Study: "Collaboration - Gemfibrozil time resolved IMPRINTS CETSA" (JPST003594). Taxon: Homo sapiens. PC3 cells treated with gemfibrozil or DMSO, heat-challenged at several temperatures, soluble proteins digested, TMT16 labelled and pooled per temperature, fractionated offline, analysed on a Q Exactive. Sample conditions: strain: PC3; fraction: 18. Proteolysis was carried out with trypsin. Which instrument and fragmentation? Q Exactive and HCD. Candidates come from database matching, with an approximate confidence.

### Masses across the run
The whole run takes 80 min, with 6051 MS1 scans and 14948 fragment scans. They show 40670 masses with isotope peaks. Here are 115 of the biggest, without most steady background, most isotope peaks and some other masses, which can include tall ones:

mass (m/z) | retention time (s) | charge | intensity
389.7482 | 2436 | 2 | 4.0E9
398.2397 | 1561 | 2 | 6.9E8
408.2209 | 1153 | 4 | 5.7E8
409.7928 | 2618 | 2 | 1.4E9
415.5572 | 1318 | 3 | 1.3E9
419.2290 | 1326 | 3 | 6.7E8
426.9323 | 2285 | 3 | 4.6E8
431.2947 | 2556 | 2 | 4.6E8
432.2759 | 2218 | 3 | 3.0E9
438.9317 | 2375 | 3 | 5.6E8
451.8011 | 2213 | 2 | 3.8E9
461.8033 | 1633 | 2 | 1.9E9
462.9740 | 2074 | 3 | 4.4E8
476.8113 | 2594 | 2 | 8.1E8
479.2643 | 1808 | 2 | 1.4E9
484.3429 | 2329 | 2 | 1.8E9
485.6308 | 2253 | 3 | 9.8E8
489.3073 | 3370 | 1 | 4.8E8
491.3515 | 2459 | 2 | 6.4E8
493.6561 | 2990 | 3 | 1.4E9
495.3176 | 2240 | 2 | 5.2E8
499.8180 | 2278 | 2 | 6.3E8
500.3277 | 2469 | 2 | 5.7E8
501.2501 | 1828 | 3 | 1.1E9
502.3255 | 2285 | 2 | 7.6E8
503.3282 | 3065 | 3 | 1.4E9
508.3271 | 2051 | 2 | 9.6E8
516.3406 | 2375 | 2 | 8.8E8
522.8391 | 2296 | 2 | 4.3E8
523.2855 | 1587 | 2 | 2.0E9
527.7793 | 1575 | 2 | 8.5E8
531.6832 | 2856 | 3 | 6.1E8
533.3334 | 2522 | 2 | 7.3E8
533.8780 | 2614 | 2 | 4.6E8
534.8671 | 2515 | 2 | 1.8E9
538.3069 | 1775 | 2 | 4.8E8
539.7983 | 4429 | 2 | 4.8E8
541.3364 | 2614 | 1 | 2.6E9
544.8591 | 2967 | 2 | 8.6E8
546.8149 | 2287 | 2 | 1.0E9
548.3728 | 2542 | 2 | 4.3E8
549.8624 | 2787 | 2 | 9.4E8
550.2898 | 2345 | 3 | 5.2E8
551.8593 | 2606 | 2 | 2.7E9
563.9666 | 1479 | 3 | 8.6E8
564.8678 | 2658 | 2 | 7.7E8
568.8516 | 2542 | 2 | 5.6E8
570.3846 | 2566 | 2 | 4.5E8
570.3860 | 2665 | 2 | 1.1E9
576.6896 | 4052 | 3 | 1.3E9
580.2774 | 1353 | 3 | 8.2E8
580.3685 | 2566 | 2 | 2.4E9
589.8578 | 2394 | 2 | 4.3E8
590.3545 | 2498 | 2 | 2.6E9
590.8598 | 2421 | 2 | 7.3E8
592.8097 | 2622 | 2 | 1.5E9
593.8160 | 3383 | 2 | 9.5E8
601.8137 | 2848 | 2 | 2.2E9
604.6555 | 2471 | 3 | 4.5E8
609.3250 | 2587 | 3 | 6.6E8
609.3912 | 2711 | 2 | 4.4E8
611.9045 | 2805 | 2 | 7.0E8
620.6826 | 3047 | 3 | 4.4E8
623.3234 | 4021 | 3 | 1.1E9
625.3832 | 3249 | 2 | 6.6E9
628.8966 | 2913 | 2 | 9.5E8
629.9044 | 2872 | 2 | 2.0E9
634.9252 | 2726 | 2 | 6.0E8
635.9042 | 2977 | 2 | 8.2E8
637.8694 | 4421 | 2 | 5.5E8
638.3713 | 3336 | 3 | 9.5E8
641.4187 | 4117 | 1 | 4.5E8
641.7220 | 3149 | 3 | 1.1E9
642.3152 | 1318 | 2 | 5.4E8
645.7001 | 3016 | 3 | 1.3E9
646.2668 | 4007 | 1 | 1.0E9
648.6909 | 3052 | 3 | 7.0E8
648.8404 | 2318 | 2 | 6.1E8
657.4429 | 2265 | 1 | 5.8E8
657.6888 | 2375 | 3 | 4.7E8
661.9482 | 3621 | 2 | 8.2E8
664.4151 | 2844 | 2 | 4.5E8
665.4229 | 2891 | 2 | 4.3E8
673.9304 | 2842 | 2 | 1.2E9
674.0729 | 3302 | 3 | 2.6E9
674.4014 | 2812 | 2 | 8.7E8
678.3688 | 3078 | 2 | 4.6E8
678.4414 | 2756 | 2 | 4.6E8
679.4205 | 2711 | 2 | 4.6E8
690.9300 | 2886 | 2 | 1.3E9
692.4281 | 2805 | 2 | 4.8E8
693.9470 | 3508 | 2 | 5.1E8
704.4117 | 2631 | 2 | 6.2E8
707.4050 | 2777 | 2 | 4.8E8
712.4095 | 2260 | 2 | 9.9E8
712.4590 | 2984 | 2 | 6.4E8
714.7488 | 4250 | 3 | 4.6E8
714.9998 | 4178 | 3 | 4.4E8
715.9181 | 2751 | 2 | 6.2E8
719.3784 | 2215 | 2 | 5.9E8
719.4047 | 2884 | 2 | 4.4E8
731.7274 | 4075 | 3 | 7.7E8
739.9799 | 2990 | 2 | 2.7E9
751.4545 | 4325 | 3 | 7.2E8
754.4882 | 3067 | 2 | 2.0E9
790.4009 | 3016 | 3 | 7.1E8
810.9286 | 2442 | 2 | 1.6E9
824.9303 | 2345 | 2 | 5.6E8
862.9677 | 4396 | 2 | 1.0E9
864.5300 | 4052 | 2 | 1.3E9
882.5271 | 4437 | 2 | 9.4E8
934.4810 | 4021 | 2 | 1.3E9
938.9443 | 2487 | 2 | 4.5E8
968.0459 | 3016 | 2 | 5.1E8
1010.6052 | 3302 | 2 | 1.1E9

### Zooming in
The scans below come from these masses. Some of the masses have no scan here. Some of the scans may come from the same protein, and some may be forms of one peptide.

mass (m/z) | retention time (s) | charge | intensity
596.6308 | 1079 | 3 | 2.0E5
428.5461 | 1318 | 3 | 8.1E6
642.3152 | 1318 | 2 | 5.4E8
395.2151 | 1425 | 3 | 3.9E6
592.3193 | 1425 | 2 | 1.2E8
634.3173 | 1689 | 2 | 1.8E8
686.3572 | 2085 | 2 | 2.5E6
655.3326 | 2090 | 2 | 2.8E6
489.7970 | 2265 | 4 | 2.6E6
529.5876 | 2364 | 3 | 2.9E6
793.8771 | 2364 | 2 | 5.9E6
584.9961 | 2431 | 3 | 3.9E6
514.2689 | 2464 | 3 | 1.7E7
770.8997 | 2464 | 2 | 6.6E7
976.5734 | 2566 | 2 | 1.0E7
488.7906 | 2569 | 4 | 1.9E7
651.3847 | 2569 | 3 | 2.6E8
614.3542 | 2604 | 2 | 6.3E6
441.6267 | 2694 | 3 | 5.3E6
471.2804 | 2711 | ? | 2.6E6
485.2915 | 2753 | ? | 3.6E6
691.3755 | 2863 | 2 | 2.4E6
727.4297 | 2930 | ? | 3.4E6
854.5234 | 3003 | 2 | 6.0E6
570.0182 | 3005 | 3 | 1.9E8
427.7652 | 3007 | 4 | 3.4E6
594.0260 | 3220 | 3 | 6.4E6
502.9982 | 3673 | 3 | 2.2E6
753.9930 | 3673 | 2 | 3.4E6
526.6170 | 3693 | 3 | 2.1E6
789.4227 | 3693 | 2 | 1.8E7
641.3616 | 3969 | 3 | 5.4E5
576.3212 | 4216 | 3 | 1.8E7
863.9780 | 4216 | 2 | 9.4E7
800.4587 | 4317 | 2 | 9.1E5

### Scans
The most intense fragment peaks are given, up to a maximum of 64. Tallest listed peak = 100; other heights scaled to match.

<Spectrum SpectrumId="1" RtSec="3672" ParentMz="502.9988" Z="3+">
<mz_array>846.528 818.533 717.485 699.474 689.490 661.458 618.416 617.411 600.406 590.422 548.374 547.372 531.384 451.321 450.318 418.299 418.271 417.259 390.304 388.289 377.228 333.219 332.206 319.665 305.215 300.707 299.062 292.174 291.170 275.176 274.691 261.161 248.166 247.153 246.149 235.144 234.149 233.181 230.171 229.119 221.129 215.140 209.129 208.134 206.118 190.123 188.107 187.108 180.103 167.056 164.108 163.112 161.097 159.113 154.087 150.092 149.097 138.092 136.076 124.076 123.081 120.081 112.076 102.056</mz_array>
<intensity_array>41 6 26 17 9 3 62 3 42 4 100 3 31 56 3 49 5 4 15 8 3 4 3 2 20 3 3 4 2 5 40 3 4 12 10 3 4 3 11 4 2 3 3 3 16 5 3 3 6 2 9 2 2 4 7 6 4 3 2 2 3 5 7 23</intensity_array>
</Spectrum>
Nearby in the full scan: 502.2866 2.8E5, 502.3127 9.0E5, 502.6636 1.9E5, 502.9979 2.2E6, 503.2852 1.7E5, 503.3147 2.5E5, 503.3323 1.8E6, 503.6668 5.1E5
Rank 1: [+304.2071]-ILSVELPK[+304.2071]
Match confidence: 99%
Fragment assignments: 451.321 -> y1 +K[+304.2071], 548.374 -> y2 +P, 274.691 -> y2^2+, 661.458 -> y3 +L, 418.299 -> b1 +[+304.2071]-I, 531.384 -> b2 +L, 618.416 -> b3 +S, 717.485 -> b4 +V, 846.528 -> b5 +E, 600.406 -> b3-H2O, 699.474 -> b4-H2O, 390.304 -> a1, 590.422 -> a3, 689.490 -> a4, 818.533 -> a5, 159.113 -> internal SV-CO, 187.108 -> internal SV, 229.119 -> internal VE, 102.056 -> imm. E, 305.215 -> cleaved tag

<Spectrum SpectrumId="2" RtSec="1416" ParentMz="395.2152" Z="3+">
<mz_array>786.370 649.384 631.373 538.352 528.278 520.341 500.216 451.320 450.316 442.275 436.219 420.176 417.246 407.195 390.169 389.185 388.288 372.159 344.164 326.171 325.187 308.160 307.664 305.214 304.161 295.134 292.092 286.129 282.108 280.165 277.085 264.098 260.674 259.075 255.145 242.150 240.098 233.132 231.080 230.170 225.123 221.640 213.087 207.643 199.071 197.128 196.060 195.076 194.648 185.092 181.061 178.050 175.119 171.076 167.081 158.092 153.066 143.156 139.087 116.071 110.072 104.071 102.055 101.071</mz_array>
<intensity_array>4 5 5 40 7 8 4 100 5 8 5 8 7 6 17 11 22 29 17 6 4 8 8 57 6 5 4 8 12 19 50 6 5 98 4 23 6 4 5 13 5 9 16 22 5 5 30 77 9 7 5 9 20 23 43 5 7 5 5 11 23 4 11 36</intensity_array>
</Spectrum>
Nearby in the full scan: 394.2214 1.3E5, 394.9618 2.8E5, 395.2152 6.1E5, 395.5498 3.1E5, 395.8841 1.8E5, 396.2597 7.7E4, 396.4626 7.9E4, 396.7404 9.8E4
Rank 1: EM[+15.9949]LQQSK[+304.2071]
Match confidence: 98%
Fragment assignments: 451.320 -> y1 +K[+304.2071], 538.352 -> y2 +S, 277.085 -> b2 +EM[+15.9949], 390.169 -> b3 +L, 520.341 -> y2-H2O, 260.674 -> y2-H2O^2+, 649.384 -> y3-NH3, 213.087 -> b2-CH4SO, 259.075 -> b2-H2O, 326.171 -> b3-CH4SO, 372.159 -> b3-H2O, 500.216 -> b4-H2O, 102.055 -> a1, 389.185 -> internal M[+15.9949]LQ, 101.071 -> imm. Q, 305.214 -> cleaved tag

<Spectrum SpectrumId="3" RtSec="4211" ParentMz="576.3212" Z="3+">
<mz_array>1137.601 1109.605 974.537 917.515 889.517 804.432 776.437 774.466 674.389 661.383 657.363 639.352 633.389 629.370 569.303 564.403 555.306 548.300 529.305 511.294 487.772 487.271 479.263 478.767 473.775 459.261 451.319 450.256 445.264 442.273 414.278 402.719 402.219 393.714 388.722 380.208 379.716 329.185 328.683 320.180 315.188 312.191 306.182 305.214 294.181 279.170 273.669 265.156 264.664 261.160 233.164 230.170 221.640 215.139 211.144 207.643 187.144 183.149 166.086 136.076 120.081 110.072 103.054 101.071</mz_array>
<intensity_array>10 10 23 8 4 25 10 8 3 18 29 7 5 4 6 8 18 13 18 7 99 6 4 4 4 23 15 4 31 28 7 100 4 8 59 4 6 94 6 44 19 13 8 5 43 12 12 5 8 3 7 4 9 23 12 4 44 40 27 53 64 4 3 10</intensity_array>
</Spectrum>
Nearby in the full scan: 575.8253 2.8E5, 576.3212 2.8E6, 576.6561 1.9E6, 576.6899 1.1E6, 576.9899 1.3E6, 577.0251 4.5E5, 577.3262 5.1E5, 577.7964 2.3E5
Rank 1: [+304.2071]-HSQFIGYPITLF
Match confidence: 99%
Fragment assignments: 166.086 -> y1 +F, 279.170 -> y2 +L, 442.273 -> b1 +[+304.2071]-H, 221.640 -> b1^2+, 529.305 -> b2 +S, 265.156 -> b2^2+, 657.363 -> b3 +Q, 329.185 -> b3^2+, 804.432 -> b4 +F, 402.719 -> b4^2+, 917.515 -> b5 +I, 459.261 -> b5^2+, 974.537 -> b6 +G, 487.772 -> b6^2+, 1137.601 -> b7 +Y, 569.303 -> b7^2+, 261.160 -> y2-H2O, 511.294 -> b2-H2O, 639.352 -> b3-H2O, 320.180 -> b3-H2O^2+, 393.714 -> b4-H2O^2+, 450.256 -> b5-H2O^2+, 478.767 -> b6-H2O^2+, 479.263 -> b6-NH3^2+, 414.278 -> a1, 629.370 -> a3, 776.437 -> a4, 889.517 -> a5, 1109.605 -> a7, 183.149 -> internal PI-CO, 187.144 -> internal IT-CO, 211.144 -> internal PI, 215.139 -> internal IT, 294.181 -> internal PIT-H2O, 312.191 -> internal PIT, 101.071 -> imm. Q, 110.072 -> imm. H, 120.081 -> imm. F, 136.076 -> imm. Y, 305.214 -> cleaved tag

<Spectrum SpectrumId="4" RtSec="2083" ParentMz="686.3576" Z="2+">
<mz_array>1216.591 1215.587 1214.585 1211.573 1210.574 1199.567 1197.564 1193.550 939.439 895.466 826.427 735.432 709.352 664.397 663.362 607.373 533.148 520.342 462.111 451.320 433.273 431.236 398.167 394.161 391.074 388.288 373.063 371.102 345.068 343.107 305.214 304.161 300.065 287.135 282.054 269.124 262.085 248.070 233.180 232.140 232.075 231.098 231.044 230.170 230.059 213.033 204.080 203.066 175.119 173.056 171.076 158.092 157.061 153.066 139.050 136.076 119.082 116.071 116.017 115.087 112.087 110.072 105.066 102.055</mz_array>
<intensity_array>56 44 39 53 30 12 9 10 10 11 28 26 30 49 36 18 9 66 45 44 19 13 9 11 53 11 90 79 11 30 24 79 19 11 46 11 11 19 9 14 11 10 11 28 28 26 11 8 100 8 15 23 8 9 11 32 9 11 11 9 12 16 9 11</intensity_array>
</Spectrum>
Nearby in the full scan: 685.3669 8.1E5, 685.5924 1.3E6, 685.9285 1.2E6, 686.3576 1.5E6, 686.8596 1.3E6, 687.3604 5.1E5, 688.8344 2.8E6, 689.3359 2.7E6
Rank 1: [+304.2071]-QTEYLEER
Match confidence: 98%
Fragment assignments: 175.119 -> y1 +R, 304.161 -> y2 +E, 709.352 -> y5 +YLE, 939.439 -> y7 +TE, 433.273 -> b1 +[+304.2071]-Q, 663.362 -> b3 +TE, 826.427 -> b4 +Y, 158.092 -> y1-NH3, 287.135 -> y2-NH3, 394.161 -> internal TEY, 102.055 -> imm. E, 112.087 -> imm. R-NH3, 136.076 -> imm. Y, 305.214 -> cleaved tag

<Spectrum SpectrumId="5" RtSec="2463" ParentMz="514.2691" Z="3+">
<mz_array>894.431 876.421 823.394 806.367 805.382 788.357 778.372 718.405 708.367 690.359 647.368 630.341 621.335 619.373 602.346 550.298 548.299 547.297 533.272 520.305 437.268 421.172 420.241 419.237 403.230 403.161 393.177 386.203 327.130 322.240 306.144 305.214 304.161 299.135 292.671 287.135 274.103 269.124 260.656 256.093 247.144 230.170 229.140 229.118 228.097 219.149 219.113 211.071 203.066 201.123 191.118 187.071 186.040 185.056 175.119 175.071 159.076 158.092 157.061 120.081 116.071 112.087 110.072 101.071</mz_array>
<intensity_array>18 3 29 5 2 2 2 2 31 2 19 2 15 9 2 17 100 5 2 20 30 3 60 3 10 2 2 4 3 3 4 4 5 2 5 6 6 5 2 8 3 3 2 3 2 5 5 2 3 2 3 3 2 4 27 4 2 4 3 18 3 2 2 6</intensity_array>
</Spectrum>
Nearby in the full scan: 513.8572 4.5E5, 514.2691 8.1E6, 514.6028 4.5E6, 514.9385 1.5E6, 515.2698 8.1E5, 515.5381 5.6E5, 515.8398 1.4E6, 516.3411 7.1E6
Rank 1: [+304.2071]-DQVAN[+0.9840]SAFVER
Match confidence: 99%
Fragment assignments: 175.119 -> y1 +R, 304.161 -> y2 +E, 403.230 -> y3 +V, 550.298 -> y4 +F, 621.335 -> y5 +A, 708.367 -> y6 +S, 823.394 -> y7 +N[+0.9840], 894.431 -> y8 +A, 420.241 -> b1 +[+304.2071]-D, 548.299 -> b2 +Q, 647.368 -> b3 +V, 718.405 -> b4 +A, 158.092 -> y1-NH3, 287.135 -> y2-NH3, 386.203 -> y3-NH3, 533.272 -> y4-NH3, 690.359 -> y6-H2O, 805.382 -> y7-H2O, 806.367 -> y7-NH3, 876.421 -> y8-H2O, 630.341 -> b3-NH3, 520.305 -> a2, 619.373 -> a3, 159.076 -> internal SA, 175.071 -> internal N[+0.9840]S-CO, 185.056 -> internal N[+0.9840]S-H2O, 187.071 -> internal AN[+0.9840], 191.118 -> internal AF-CO, 201.123 -> internal VE-CO, 203.066 -> internal N[+0.9840]S, 219.113 -> internal AF, 219.149 -> internal FV-CO, 229.118 -> internal VE, 247.144 -> internal FV, 256.093 -> internal AN[+0.9840]S-H2O, 274.103 -> internal AN[+0.9840]S, 306.144 -> internal SAF, 421.172 -> internal N[+0.9840]SAF, 101.071 -> imm. Q, 112.087 -> imm. R-NH3, 120.081 -> imm. F, 305.214 -> cleaved tag

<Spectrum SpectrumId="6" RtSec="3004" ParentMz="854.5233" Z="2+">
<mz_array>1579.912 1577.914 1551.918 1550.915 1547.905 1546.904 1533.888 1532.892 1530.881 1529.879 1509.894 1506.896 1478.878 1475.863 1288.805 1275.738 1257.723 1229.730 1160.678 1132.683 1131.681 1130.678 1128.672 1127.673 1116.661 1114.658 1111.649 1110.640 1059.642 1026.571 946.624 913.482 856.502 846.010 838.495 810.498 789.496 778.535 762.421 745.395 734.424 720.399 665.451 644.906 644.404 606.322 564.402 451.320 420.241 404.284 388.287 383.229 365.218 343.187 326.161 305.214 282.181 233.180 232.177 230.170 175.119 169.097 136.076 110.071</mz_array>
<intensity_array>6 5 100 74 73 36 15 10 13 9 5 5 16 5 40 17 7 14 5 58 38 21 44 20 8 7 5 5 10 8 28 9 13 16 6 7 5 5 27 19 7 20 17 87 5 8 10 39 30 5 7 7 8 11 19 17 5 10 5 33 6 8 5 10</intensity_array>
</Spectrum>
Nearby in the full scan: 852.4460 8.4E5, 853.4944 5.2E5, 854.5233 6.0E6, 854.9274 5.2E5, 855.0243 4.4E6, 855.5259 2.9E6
Rank 1: [+304.2071]-DWRPAITIK[+304.2071]
Match confidence: 99%
Fragment assignments: 451.320 -> y1 +K[+304.2071], 564.402 -> y2 +I, 665.451 -> y3 +T, 778.535 -> y4 +I, 946.624 -> y6 +PA, 1288.805 -> y8 +WR, 644.906 -> y8^2+, 420.241 -> b1 +[+304.2071]-D, 606.322 -> b2 +W, 762.421 -> b3 +R, 1257.723 -> b8, 745.395 -> b3-NH3, 913.482 -> b5-NH3, 1026.571 -> b6-NH3, 734.424 -> a3, 1229.730 -> a8, 846.010 -> p-NH3^2+, 282.181 -> internal PAI, 383.229 -> internal PAIT, 305.214 -> cleaved tag

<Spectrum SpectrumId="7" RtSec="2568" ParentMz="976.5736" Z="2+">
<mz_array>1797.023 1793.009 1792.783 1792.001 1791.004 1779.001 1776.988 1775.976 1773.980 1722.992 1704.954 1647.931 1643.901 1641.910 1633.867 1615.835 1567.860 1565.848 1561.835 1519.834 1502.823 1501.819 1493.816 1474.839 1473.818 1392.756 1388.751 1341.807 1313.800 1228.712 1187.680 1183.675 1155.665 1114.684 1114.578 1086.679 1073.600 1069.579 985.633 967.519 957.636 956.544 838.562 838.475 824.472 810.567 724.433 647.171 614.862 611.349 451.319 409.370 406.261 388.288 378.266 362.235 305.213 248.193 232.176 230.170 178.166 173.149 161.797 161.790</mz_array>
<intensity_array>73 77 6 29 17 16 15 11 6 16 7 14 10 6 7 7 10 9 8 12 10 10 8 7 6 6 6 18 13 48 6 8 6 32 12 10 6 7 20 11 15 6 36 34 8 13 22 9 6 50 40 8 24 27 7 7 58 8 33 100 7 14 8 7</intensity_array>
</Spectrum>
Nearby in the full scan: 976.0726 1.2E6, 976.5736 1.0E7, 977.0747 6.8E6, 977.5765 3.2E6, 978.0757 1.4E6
Rank 1: [+304.2071]-TK[+304.2071]FENLC[+57.0215]K[+304.2071]
Match confidence: 99%
Fragment assignments: 451.319 -> y1 +K[+304.2071], 611.349 -> y2 +C[+57.0215], 724.433 -> y3 +L, 838.475 -> y4 +N, 967.519 -> y5 +E, 1114.578 -> y6 +F, 406.261 -> b1 +[+304.2071]-T, 838.562 -> b2 +K[+304.2071], 985.633 -> b3 +F, 1228.712 -> b5 +EN, 614.862 -> b5^2+, 1341.807 -> b6 +L, 1501.819 -> b7 +C[+57.0215], 378.266 -> a1, 810.567 -> a2, 957.636 -> a3, 1313.800 -> a6, 305.213 -> cleaved tag, 1502.823 -> b7 M+1

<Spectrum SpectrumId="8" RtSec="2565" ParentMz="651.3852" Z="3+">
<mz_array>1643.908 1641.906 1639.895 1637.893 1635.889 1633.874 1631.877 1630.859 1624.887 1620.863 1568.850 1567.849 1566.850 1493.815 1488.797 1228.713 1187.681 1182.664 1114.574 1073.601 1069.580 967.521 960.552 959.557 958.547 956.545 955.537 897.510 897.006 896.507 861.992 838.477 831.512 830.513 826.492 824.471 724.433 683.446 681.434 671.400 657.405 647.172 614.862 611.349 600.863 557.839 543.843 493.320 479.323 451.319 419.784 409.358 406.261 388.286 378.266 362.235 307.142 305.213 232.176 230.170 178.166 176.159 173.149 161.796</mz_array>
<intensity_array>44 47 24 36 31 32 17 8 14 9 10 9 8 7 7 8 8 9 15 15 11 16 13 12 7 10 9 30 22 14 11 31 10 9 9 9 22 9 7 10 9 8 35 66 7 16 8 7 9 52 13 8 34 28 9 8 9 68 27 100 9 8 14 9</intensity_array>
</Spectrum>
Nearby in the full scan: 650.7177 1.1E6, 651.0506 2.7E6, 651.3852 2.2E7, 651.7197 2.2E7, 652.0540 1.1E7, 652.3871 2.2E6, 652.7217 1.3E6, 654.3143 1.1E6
The same neutral mass as scan 7, at another charge and at about the same time. Shared peaks include that scan's b5, b5^2+, y1, y2, y3, y4, y5 and y6.
Rank 1: [+304.2071]-TK[+304.2071]FENLC[+57.0215]K[+304.2071]
Match confidence: 99%
Fragment assignments: 451.319 -> y1 +K[+304.2071], 611.349 -> y2 +C[+57.0215], 724.433 -> y3 +L, 838.477 -> y4 +N, 967.521 -> y5 +E, 1114.574 -> y6 +F, 406.261 -> b1 +[+304.2071]-T, 419.784 -> b2^2+ +K[+304.2071], 493.320 -> b3^2+ +F, 557.839 -> b4^2+ +E, 1228.713 -> b5 +N, 614.862 -> b5^2+, 671.400 -> b6^2+ +L, 378.266 -> a1, 305.213 -> cleaved tag

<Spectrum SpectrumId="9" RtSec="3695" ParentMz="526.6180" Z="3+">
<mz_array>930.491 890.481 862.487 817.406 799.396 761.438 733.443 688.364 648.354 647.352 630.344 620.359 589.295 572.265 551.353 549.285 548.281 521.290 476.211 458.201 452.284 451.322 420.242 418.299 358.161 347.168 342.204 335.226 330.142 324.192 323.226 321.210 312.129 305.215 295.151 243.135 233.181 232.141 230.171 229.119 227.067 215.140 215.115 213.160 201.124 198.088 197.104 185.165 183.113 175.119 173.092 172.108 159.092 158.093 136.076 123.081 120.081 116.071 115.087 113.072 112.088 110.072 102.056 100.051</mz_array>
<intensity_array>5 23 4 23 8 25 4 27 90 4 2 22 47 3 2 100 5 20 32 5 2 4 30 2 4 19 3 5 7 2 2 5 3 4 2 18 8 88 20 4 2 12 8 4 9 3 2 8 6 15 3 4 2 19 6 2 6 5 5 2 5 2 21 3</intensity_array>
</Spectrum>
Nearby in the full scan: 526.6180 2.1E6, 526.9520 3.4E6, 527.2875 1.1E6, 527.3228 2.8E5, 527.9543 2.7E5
Rank 1: [+304.2071]-DEVLEVLEDGR
Match confidence: 99%
Fragment assignments: 175.119 -> y1 +R, 232.141 -> y2 +G, 347.168 -> y3 +D, 476.211 -> y4 +E, 589.295 -> y5 +L, 295.151 -> y5^2+, 688.364 -> y6 +V, 817.406 -> y7 +E, 930.491 -> y8 +L, 420.242 -> b1 +[+304.2071]-D, 549.285 -> b2 +E, 648.354 -> b3 +V, 761.438 -> b4 +L, 890.481 -> b5 +E, 158.093 -> y1-NH3, 215.115 -> y2-NH3, 330.142 -> y3-NH3, 458.201 -> y4-H2O, 572.265 -> y5-NH3, 799.396 -> y7-H2O, 630.344 -> b3-H2O, 521.290 -> a2, 620.359 -> a3, 733.443 -> a4, 862.487 -> a5, 185.165 -> internal VL-CO, 201.124 -> internal EV-CO, 213.160 -> internal VL, 215.140 -> internal LE-CO, 229.119 -> internal EV, 243.135 -> internal LE, 324.192 -> internal EVL-H2O, 342.204 -> internal EVL, 358.161 -> internal LED, 102.056 -> imm. E, 112.088 -> imm. R-NH3, 305.215 -> cleaved tag

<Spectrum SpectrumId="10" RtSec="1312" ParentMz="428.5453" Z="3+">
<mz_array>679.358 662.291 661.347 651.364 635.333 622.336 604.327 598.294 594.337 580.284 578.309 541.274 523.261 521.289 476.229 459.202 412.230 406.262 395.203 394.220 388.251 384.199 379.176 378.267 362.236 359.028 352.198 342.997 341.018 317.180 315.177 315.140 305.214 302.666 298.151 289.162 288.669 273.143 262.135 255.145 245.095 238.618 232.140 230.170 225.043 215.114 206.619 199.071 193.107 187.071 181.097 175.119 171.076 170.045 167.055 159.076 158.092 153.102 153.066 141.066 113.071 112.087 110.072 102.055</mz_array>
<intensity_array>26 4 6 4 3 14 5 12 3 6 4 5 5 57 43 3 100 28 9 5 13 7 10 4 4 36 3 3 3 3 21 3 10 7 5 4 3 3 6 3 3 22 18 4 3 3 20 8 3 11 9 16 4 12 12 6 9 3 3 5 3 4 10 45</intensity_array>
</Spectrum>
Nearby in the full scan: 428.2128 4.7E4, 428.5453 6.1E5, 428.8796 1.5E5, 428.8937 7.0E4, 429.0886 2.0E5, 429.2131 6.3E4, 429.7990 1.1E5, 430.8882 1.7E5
Rank 1: [+304.2071]-TDTGEPM[+15.9949]GR
Match confidence: 99%
Fragment assignments: 175.119 -> y1 +R, 232.140 -> y2 +G, 379.176 -> y3 +M[+15.9949], 476.229 -> y4 +P, 238.618 -> y4^2+, 662.291 -> y6 +GE, 406.262 -> b1 +[+304.2071]-T, 521.289 -> b2 +D, 622.336 -> b3 +T, 679.358 -> b4 +G, 158.092 -> y1-NH3, 215.114 -> y2-NH3, 315.177 -> y3-CH4SO, 412.230 -> y4-CH4SO, 459.202 -> y4-NH3, 206.619 -> y4-CH4SO^2+, 541.274 -> y5-CH4SO, 598.294 -> y6-CH4SO, 604.327 -> b3-H2O, 661.347 -> b4-H2O, 378.267 -> a1, 594.337 -> a3, 651.364 -> a4, 102.055 -> imm. E, 112.087 -> imm. R-NH3, 305.214 -> cleaved tag

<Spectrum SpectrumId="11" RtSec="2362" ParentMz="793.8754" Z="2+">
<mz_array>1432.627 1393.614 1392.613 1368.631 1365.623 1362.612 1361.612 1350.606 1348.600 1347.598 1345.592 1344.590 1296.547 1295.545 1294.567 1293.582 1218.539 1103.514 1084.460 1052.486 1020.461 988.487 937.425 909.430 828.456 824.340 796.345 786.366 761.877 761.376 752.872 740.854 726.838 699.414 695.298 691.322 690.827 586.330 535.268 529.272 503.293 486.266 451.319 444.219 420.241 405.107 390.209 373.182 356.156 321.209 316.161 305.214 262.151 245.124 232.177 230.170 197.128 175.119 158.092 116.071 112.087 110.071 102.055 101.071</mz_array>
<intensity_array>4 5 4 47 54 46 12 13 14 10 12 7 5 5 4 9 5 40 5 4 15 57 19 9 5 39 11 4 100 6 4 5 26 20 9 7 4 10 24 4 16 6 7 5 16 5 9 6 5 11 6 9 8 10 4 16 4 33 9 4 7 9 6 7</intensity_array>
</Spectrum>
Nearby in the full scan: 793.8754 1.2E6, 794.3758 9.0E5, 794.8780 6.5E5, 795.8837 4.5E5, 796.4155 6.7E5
Rank 1: [+304.2071]-DDC[+57.0215]ELM[+15.9949]LQSR
Match confidence: 99%
Fragment assignments: 175.119 -> y1 +R, 262.151 -> y2 +S, 390.209 -> y3 +Q, 503.293 -> y4 +L, 1052.486 -> y8, 420.241 -> b1 +[+304.2071]-D, 535.268 -> b2 +D, 695.298 -> b3 +C[+57.0215], 824.340 -> b4 +E, 937.425 -> b5 +L, 1084.460 -> b6 +M[+15.9949], 158.092 -> y1-NH3, 245.124 -> y2-NH3, 373.182 -> y3-NH3, 486.266 -> y4-NH3, 586.330 -> y5-CH4SO, 699.414 -> y6-CH4SO, 828.456 -> y7-CH4SO, 988.487 -> y8-CH4SO, 1103.514 -> y9-CH4SO, 1020.461 -> b6-CH4SO, 796.345 -> a4, 909.430 -> a5, 761.877 -> p-CH4SO^2+, 405.107 -> internal DC[+57.0215]E, 101.071 -> imm. Q, 102.055 -> imm. E, 112.087 -> imm. R-NH3, 305.214 -> cleaved tag

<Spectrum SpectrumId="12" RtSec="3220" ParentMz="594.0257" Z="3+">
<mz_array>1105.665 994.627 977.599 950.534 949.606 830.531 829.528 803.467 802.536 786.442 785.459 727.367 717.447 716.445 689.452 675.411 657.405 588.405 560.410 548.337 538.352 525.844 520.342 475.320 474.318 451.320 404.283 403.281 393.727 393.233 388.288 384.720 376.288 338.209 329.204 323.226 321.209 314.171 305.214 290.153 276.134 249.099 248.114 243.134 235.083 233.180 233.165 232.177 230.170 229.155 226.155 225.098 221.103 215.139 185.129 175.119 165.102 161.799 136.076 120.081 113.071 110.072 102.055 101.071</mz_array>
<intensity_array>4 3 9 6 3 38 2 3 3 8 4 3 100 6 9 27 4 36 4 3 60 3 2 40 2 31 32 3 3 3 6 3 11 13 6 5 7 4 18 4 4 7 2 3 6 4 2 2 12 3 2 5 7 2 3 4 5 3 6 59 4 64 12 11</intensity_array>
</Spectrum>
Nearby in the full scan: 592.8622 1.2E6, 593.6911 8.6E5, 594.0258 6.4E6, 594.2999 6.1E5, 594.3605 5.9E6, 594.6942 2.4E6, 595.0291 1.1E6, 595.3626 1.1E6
Rank 1: [+304.2071]-VALEIFQHSK[+304.2071]
Match confidence: 99%
Fragment assignments: 451.320 -> y1 +K[+304.2071], 538.352 -> y2 +S, 675.411 -> y3 +H, 338.209 -> y3^2+, 803.467 -> y4 +Q, 950.534 -> y5 +F, 404.283 -> b1 +[+304.2071]-V, 475.320 -> b2 +A, 588.405 -> b3 +L, 717.447 -> b4 +E, 830.531 -> b5 +I, 977.599 -> b6 +F, 1105.665 -> b7 +Q, 520.342 -> y2-H2O, 657.405 -> y3-H2O, 329.204 -> y3-H2O^2+, 785.459 -> y4-H2O, 786.442 -> y4-NH3, 393.233 -> y4-H2O^2+, 393.727 -> y4-NH3^2+, 376.288 -> a1, 560.410 -> a3, 689.452 -> a4, 802.536 -> a5, 949.606 -> a6, 185.129 -> internal AL, 215.139 -> internal LE-CO, 225.098 -> internal HS, 243.134 -> internal LE, 276.134 -> internal FQ, 314.171 -> internal ALE, 101.071 -> imm. Q, 102.055 -> imm. E, 110.072 -> imm. H, 120.081 -> imm. F, 305.214 -> cleaved tag

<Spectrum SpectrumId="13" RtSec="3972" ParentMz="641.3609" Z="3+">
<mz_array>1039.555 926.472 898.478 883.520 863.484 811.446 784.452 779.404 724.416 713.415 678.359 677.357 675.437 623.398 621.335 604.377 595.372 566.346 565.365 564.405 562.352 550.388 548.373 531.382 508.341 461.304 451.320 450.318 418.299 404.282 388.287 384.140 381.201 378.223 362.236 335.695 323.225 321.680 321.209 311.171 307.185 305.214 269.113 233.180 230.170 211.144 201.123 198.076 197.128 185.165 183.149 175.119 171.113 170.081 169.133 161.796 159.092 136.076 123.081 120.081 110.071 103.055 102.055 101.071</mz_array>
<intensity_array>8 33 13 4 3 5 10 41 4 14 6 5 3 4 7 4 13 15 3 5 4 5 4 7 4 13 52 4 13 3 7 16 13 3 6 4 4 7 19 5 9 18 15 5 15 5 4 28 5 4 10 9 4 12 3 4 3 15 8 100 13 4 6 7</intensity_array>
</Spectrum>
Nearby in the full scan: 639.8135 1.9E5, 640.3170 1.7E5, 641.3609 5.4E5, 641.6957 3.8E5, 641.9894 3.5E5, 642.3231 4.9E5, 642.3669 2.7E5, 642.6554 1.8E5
Rank 1: [+304.2071]-GVC[+57.0215]TGFLVAFDK[+304.2071]
Match confidence: 99%
Fragment assignments: 451.320 -> y1 +K[+304.2071], 566.346 -> y2 +D, 713.415 -> y3 +F, 784.452 -> y4 +A, 883.520 -> y5 +V, 362.236 -> b1 +[+304.2071]-G, 461.304 -> b2 +V, 621.335 -> b3 +C[+57.0215], 779.404 -> b5 +TG, 926.472 -> b6 +F, 1039.555 -> b7 +L, 898.478 -> a6, 171.113 -> internal VA, 120.081 -> imm. F, 305.214 -> cleaved tag

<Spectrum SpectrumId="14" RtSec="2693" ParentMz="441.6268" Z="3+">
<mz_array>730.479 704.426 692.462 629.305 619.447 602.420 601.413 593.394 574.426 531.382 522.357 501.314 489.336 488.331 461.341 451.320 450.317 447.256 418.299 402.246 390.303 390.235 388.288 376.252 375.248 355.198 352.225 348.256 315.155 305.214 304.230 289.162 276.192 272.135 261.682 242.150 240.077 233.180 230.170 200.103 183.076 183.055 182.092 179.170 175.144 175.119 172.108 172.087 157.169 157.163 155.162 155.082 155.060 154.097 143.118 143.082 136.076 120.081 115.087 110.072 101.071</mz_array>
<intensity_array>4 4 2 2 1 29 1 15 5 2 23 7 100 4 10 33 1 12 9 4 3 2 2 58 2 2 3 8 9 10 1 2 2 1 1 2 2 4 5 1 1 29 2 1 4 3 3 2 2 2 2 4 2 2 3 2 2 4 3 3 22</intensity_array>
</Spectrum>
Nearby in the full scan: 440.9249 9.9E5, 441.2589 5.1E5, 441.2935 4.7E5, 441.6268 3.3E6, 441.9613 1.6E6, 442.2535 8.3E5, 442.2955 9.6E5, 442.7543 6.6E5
Rank 1: no reliable match

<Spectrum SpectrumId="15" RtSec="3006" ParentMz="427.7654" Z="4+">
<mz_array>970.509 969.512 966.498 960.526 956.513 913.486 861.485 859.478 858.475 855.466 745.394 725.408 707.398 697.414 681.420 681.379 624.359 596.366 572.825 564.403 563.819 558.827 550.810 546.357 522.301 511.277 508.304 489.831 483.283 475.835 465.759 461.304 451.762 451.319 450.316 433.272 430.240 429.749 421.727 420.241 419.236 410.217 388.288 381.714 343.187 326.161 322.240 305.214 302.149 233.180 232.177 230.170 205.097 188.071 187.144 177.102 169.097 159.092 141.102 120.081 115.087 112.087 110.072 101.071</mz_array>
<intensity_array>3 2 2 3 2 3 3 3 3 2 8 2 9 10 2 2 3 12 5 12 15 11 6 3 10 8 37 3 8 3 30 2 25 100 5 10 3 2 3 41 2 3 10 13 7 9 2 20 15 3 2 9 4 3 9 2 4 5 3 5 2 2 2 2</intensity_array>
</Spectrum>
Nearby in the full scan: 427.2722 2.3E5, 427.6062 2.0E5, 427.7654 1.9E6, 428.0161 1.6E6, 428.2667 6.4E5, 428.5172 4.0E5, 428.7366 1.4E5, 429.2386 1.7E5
Same neutral mass as scan 6, at another charge and at about the same time. Recurring here: scan 6's b1, y1 and y2.
Rank 1: [+304.2071]-DWRPAITIK[+304.2071]
Match confidence: 99%
Fragment assignments: 451.319 -> y1 +K[+304.2071], 564.403 -> y2 +I, 420.241 -> b1 +[+304.2071]-D, 381.714 -> b3^2+ +WR, 859.478 -> b4 +P, 430.240 -> b4^2+, 465.759 -> b5^2+ +A, 522.301 -> b6^2+ +I, 572.825 -> b7^2+ +T, 745.394 -> b3-NH3, 421.727 -> b4-NH3^2+, 913.486 -> b5-NH3, 563.819 -> b7-H2O^2+, 141.102 -> internal PA-CO, 169.097 -> internal PA, 343.187 -> internal WR, 511.277 -> internal WRPA, 112.087 -> imm. R-NH3, 159.092 -> imm. W, 305.214 -> cleaved tag

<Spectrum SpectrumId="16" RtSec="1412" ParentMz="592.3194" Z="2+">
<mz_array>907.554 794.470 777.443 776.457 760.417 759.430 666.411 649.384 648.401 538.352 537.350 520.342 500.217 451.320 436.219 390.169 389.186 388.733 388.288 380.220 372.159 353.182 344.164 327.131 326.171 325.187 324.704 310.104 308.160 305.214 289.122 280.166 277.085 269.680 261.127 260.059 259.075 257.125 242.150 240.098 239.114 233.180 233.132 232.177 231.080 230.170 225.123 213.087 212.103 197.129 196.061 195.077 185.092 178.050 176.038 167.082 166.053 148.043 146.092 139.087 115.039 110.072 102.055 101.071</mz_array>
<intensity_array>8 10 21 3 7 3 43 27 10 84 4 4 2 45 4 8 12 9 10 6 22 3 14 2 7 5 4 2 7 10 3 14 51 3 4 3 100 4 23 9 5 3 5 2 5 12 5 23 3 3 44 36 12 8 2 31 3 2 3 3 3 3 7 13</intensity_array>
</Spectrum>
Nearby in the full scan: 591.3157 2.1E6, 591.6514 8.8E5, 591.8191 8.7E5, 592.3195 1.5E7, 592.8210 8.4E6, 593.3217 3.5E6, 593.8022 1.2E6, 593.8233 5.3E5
Same neutral mass as scan 2, in a different charge state and at about the same time. Shared peaks include scan 2's b2, b3, y1 and y2.
Rank 1: EM[+15.9949]LQQSK[+304.2071]
Match confidence: 99%
Fragment assignments: 451.320 -> y1 +K[+304.2071], 538.352 -> y2 +S, 666.411 -> y3 +Q, 794.470 -> y4 +Q, 907.554 -> y5 +L, 277.085 -> b2 +EM[+15.9949], 390.169 -> b3 +L, 520.342 -> y2-H2O, 648.401 -> y3-H2O, 649.384 -> y3-NH3, 776.457 -> y4-H2O, 777.443 -> y4-NH3, 388.733 -> y4-H2O^2+, 213.087 -> b2-CH4SO, 259.075 -> b2-H2O, 326.171 -> b3-CH4SO, 372.159 -> b3-H2O, 500.217 -> b4-H2O, 102.055 -> a1, 233.132 -> internal M[+15.9949]L-CO, 242.150 -> internal LQ, 257.125 -> internal QQ, 261.127 -> internal M[+15.9949]L, 389.186 -> internal M[+15.9949]LQ, 101.071 -> imm. Q, 305.214 -> cleaved tag

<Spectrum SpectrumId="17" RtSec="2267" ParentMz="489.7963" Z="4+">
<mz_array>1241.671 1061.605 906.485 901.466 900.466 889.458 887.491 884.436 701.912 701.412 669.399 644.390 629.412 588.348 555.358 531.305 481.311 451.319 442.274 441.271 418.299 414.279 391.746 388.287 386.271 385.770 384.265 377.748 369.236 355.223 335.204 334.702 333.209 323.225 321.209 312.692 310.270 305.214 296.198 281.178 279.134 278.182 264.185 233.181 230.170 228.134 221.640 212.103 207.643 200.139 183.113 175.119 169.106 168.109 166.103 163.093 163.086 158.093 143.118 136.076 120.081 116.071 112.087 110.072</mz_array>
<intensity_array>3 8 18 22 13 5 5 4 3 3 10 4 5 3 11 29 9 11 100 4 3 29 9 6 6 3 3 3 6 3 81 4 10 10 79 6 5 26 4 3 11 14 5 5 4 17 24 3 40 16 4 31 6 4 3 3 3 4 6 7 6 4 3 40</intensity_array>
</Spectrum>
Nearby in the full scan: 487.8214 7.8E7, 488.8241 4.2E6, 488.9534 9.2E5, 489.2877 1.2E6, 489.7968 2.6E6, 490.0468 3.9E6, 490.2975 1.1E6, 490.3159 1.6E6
Rank 1: [+304.2071]-HINLIPNK[+304.2071]QDR
Match confidence: 99%
Fragment assignments: 175.119 -> y1 +R, 1061.605 -> y6, 531.305 -> y6^2+, 644.390 -> y8^2+ +LI, 701.412 -> y9^2+ +N, 442.274 -> b1 +[+304.2071]-H, 221.640 -> b1^2+, 555.358 -> b2 +I, 278.182 -> b2^2+, 669.399 -> b3 +N, 335.204 -> b3^2+, 391.746 -> b4^2+ +L, 158.093 -> y1-NH3, 414.279 -> a1, 200.139 -> internal IN-CO, 212.103 -> internal PN, 228.134 -> internal IN, 887.491 -> internal PNK[+304.2071]QD, 110.072 -> imm. H, 112.087 -> imm. R-NH3, 305.214 -> cleaved tag, 701.912 -> y9^2+ M+1

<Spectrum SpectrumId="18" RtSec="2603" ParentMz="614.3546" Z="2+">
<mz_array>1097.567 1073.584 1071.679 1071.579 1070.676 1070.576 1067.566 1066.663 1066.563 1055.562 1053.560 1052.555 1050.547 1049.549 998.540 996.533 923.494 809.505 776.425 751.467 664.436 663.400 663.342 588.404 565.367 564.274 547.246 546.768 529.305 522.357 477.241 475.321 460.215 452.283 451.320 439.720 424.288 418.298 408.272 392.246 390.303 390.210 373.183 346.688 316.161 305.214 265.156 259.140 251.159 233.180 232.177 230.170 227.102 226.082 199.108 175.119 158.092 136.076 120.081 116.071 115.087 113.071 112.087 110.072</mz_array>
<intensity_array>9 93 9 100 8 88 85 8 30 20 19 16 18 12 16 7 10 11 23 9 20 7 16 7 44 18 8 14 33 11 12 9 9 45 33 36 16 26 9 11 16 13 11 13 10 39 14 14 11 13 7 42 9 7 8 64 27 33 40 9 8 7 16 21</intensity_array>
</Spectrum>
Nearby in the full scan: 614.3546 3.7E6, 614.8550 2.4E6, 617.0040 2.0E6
Rank 1: [+304.2071]-FLVSSGGTR
Match confidence: 99%
Fragment assignments: 175.119 -> y1 +R, 390.210 -> y4 +GGT, 477.241 -> y5 +S, 564.274 -> y6 +S, 663.342 -> y7 +V, 776.425 -> y8 +L, 452.283 -> b1 +[+304.2071]-F, 565.367 -> b2 +L, 664.436 -> b3 +V, 751.467 -> b4 +S, 158.092 -> y1-NH3, 259.140 -> y2-NH3, 316.161 -> y3-NH3, 373.183 -> y4-NH3, 460.215 -> y5-NH3, 547.246 -> y6-NH3, 424.288 -> a1, 112.087 -> imm. R-NH3, 120.081 -> imm. F, 305.214 -> cleaved tag

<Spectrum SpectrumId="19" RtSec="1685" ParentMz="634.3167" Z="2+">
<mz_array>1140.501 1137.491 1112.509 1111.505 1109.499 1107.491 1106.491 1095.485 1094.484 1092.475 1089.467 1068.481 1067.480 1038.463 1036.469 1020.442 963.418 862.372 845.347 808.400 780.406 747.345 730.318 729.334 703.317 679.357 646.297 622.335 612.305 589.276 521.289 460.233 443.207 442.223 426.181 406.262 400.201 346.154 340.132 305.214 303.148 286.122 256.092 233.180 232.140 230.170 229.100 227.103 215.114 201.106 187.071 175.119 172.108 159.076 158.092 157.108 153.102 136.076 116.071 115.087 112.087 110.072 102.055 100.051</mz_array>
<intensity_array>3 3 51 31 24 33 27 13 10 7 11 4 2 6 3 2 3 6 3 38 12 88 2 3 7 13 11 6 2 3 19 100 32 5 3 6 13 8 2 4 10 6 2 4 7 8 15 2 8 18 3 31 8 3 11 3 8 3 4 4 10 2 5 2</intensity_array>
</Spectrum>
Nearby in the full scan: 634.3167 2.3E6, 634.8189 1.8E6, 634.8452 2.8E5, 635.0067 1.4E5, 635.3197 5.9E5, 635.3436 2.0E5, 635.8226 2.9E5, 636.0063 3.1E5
Relative to scan 10, this peptide measures about 16.00 Da lighter. The peaks in common include that scan's b1, b2, b3, b4, y1 and y2. Shifted by that mass: scan 10's y4 to 460.233, y6 to 646.297.
Rank 1: [+304.2071]-TDTGEPMGR
Match confidence: 99%
Fragment assignments: 175.119 -> y1 +R, 232.140 -> y2 +G, 460.233 -> y4 +PM, 589.276 -> y5 +E, 646.297 -> y6 +G, 747.345 -> y7 +T, 862.372 -> y8 +D, 406.262 -> b1 +[+304.2071]-T, 521.289 -> b2 +D, 622.335 -> b3 +T, 679.357 -> b4 +G, 808.400 -> b5 +E, 157.108 -> y1-H2O, 158.092 -> y1-NH3, 215.114 -> y2-NH3, 346.154 -> y3-NH3, 442.223 -> y4-H2O, 443.207 -> y4-NH3, 729.334 -> y7-H2O, 730.318 -> y7-NH3, 845.347 -> y8-NH3, 780.406 -> a5, 159.076 -> internal TG, 187.071 -> internal GE, 201.106 -> internal PM-CO, 227.103 -> internal EP, 229.100 -> internal PM, 286.122 -> internal PMG, 102.055 -> imm. E, 112.087 -> imm. R-NH3, 305.214 -> cleaved tag

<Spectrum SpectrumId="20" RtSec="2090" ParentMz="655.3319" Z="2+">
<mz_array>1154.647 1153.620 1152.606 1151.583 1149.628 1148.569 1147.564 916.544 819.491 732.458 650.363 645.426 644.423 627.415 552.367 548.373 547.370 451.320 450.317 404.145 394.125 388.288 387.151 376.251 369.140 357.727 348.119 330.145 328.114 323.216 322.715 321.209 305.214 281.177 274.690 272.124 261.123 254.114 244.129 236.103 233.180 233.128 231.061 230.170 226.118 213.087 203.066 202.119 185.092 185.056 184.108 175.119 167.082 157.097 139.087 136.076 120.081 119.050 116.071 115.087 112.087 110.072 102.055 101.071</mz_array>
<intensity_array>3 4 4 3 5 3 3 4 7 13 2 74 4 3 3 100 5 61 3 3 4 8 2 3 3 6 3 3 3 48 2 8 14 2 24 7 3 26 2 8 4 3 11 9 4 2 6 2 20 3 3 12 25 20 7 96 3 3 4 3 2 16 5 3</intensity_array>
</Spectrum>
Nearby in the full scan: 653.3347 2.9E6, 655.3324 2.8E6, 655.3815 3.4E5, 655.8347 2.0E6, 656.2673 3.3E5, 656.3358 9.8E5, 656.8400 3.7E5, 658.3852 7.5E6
Rank 1: DDYPSSPPK[+304.2071]
Match confidence: 99%
Fragment assignments: 451.320 -> y1 +K[+304.2071], 548.373 -> y2 +P, 645.426 -> y3 +P, 732.458 -> y4 +S, 819.491 -> y5 +S, 916.544 -> y6 +P, 231.061 -> b2 +DD, 394.125 -> b3 +Y, 627.415 -> y3-H2O, 357.727 -> y4-H2O^2+, 203.066 -> a2, 157.097 -> internal PS-CO, 167.082 -> internal PS-H2O, 185.092 -> internal PS, 233.128 -> internal YP-CO, 254.114 -> internal PSS-H2O, 261.123 -> internal YP, 272.124 -> internal PSS, 136.076 -> imm. Y, 305.214 -> cleaved tag

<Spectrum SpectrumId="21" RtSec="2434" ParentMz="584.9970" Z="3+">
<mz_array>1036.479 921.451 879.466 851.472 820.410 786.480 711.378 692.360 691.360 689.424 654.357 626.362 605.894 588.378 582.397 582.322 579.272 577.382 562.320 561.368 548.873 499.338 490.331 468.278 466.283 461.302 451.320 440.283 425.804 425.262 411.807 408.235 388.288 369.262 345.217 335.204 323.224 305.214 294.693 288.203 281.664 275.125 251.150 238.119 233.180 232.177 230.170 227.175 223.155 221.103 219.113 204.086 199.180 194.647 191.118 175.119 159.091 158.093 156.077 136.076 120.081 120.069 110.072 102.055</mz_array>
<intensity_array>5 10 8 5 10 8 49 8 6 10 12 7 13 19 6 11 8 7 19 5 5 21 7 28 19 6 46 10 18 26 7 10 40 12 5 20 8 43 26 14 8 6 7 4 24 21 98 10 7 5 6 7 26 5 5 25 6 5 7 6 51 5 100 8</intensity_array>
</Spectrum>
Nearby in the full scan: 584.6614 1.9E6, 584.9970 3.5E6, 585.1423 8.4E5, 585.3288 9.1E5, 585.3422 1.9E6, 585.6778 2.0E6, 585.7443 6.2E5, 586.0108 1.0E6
Rank 1: [+304.2071]-YWGPASPTHK[+304.2071] picked at isotope +1
Match confidence: 99%
Fragment assignments: 451.320 -> y1 +K[+304.2071], 588.378 -> y2 +H, 294.693 -> y2^2+, 689.424 -> y3 +T, 345.217 -> y3^2+, 786.480 -> y4 +P, 468.278 -> b1 +[+304.2071]-Y, 654.357 -> b2 +W, 711.378 -> b3 +G, 879.466 -> b5 +PA, 440.283 -> a1, 626.362 -> a2, 851.472 -> a5, 110.072 -> imm. H, 136.076 -> imm. Y, 159.091 -> imm. W, 305.214 -> cleaved tag

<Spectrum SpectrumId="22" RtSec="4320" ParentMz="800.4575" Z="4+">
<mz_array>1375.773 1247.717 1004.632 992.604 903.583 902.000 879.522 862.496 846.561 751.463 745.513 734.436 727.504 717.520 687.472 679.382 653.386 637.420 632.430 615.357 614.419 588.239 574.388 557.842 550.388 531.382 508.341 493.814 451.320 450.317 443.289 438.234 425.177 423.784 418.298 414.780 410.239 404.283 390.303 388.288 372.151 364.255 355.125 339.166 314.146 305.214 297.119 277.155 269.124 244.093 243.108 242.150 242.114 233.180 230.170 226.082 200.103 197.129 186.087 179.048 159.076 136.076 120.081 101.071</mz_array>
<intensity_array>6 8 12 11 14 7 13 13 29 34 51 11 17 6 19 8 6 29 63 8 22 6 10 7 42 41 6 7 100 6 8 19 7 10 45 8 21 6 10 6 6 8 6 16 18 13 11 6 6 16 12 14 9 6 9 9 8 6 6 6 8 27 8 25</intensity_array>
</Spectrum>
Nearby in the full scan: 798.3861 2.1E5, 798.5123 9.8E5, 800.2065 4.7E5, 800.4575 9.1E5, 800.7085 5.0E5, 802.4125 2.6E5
Rank 1: not identified

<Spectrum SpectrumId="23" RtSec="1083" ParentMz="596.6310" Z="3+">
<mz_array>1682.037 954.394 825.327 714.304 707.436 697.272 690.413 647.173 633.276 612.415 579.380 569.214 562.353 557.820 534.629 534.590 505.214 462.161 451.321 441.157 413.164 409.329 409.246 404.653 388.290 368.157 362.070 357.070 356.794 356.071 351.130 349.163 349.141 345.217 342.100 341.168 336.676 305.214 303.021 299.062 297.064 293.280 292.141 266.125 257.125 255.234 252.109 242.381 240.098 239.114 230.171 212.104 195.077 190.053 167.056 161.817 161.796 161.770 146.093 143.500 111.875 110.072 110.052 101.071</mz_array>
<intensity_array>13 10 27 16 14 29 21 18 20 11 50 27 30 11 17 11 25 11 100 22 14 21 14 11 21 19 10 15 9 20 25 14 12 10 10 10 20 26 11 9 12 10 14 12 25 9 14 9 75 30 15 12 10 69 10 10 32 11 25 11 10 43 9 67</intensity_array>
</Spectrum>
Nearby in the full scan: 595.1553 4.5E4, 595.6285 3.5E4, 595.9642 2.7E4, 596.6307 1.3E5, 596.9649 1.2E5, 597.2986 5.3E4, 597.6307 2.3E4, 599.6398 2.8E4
Rank 1: [+42.0106]-M[+15.9949]NHQQQQQQQK[+304.2071]
Match confidence: 99%
Fragment assignments: 451.321 -> y1 +K[+304.2071], 579.380 -> y2 +Q, 707.436 -> y3 +Q, 190.053 -> b1 +[+42.0106]-M[+15.9949], 441.157 -> b3 +NH, 569.214 -> b4 +Q, 697.272 -> b5 +Q, 349.141 -> b5^2+, 825.327 -> b6 +Q, 413.164 -> b6^2+, 562.353 -> y2-NH3, 690.413 -> y3-NH3, 240.098 -> b2-CH4SO, 505.214 -> b4-CH4SO, 633.276 -> b5-CH4SO, 404.653 -> b6-NH3^2+, 101.071 -> imm. Q, 110.072 -> imm. H, 305.214 -> cleaved tag

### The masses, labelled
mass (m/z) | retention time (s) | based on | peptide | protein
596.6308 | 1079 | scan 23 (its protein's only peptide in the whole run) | [+42.0106]-M[+15.9949]NHQQQQQQQK[+304.2071] | USP7 (rests on one peptide)
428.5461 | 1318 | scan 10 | [+304.2071]-TDTGEPM[+15.9949]GR | HSP90AA1
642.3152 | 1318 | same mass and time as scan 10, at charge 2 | [+304.2071]-TDTGEPM[+15.9949]GR | HSP90AA1
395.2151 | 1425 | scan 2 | EM[+15.9949]LQQSK[+304.2071] | HSP90AA1 (or a close relative)
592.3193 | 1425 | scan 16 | EM[+15.9949]LQQSK[+304.2071] | HSP90AA1 (or a close relative)
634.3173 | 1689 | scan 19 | [+304.2071]-TDTGEPMGR | HSP90AA1
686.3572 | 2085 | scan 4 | [+304.2071]-QTEYLEER | HSP90AA1 (or a close relative)
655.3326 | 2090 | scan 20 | DDYPSSPPK[+304.2071] | UBE2I
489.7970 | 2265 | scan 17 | [+304.2071]-HINLIPNK[+304.2071]QDR | HSP90AA1
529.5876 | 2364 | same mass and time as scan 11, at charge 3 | [+304.2071]-DDC[+57.0215]ELM[+15.9949]LQSR | CEP170
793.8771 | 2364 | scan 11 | [+304.2071]-DDC[+57.0215]ELM[+15.9949]LQSR | CEP170
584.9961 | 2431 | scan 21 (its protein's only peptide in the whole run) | [+304.2071]-YWGPASPTHK[+304.2071] picked at isotope +1 | EPS8L2 (rests on one peptide)
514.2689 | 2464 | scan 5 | [+304.2071]-DQVAN[+0.9840]SAFVER | HSP90AA1
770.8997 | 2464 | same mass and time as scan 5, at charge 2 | [+304.2071]-DQVAN[+0.9840]SAFVER | HSP90AA1
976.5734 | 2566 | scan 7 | [+304.2071]-TK[+304.2071]FENLC[+57.0215]K[+304.2071] | HSP90AA1 (or a close relative)
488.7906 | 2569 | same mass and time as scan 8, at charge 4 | [+304.2071]-TK[+304.2071]FENLC[+57.0215]K[+304.2071] | HSP90AA1 (or a close relative)
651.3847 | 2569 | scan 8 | [+304.2071]-TK[+304.2071]FENLC[+57.0215]K[+304.2071] | HSP90AA1 (or a close relative)
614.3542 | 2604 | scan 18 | [+304.2071]-FLVSSGGTR | CEP170
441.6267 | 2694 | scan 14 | no label | -
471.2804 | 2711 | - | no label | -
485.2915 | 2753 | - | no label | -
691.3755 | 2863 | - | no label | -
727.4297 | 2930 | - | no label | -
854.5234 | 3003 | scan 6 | [+304.2071]-DWRPAITIK[+304.2071] | UBE2I
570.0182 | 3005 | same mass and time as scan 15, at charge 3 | [+304.2071]-DWRPAITIK[+304.2071] | UBE2I
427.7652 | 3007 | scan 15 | [+304.2071]-DWRPAITIK[+304.2071] | UBE2I
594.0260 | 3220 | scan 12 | [+304.2071]-VALEIFQHSK[+304.2071] | MRPL39
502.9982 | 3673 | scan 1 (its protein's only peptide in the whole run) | [+304.2071]-ILSVELPK[+304.2071] | GINS3 (rests on one peptide)
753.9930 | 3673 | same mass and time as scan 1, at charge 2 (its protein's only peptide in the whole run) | [+304.2071]-ILSVELPK[+304.2071] | GINS3 (rests on one peptide)
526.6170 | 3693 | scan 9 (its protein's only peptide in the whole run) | [+304.2071]-DEVLEVLEDGR | EPS8L2 (rests on one peptide)
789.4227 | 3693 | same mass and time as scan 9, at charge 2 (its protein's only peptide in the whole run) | [+304.2071]-DEVLEVLEDGR | EPS8L2 (rests on one peptide)
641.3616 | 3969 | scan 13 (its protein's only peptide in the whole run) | [+304.2071]-GVC[+57.0215]TGFLVAFDK[+304.2071] | LSM11 (rests on one peptide)
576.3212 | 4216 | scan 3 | [+304.2071]-HSQFIGYPITLF | HSP90AA1 (or a close relative)
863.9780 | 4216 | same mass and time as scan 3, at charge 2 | [+304.2071]-HSQFIGYPITLF | HSP90AA1 (or a close relative)
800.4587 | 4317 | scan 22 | no label | -

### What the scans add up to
- Scans 2, 3, 4, 5, 7, 8, 10, 16, 17 and 19: 7 peptides of Heat shock protein HSP 90-alpha (HSP90AA1, P07900). These scans cover residues 77-87, 174-182, 194-201, 210-221, 401-407, 500-510 and 566-573 of its 732 residues. 4 of the peptides could also come from a close relative.
- Scans 6, 15 and 20: 2 peptides of SUMO-conjugating enzyme UBC9 (UBE2I, P63279). These scans cover residues 66-74 and 102-110 of its 158 residues.
- Scans 9 and 21: 2 peptides of Epidermal growth factor receptor kinase substrate 8-like protein 2 (EPS8L2, Q9H6S3). These scans cover residues 516-526 and 565-574 of its 715 residues.
- Scans 11 and 18: 2 peptides of Centrosomal protein of 170 kDa (CEP170, Q5SW79). These scans cover residues 7-15 and 28-37 of its 1584 residues.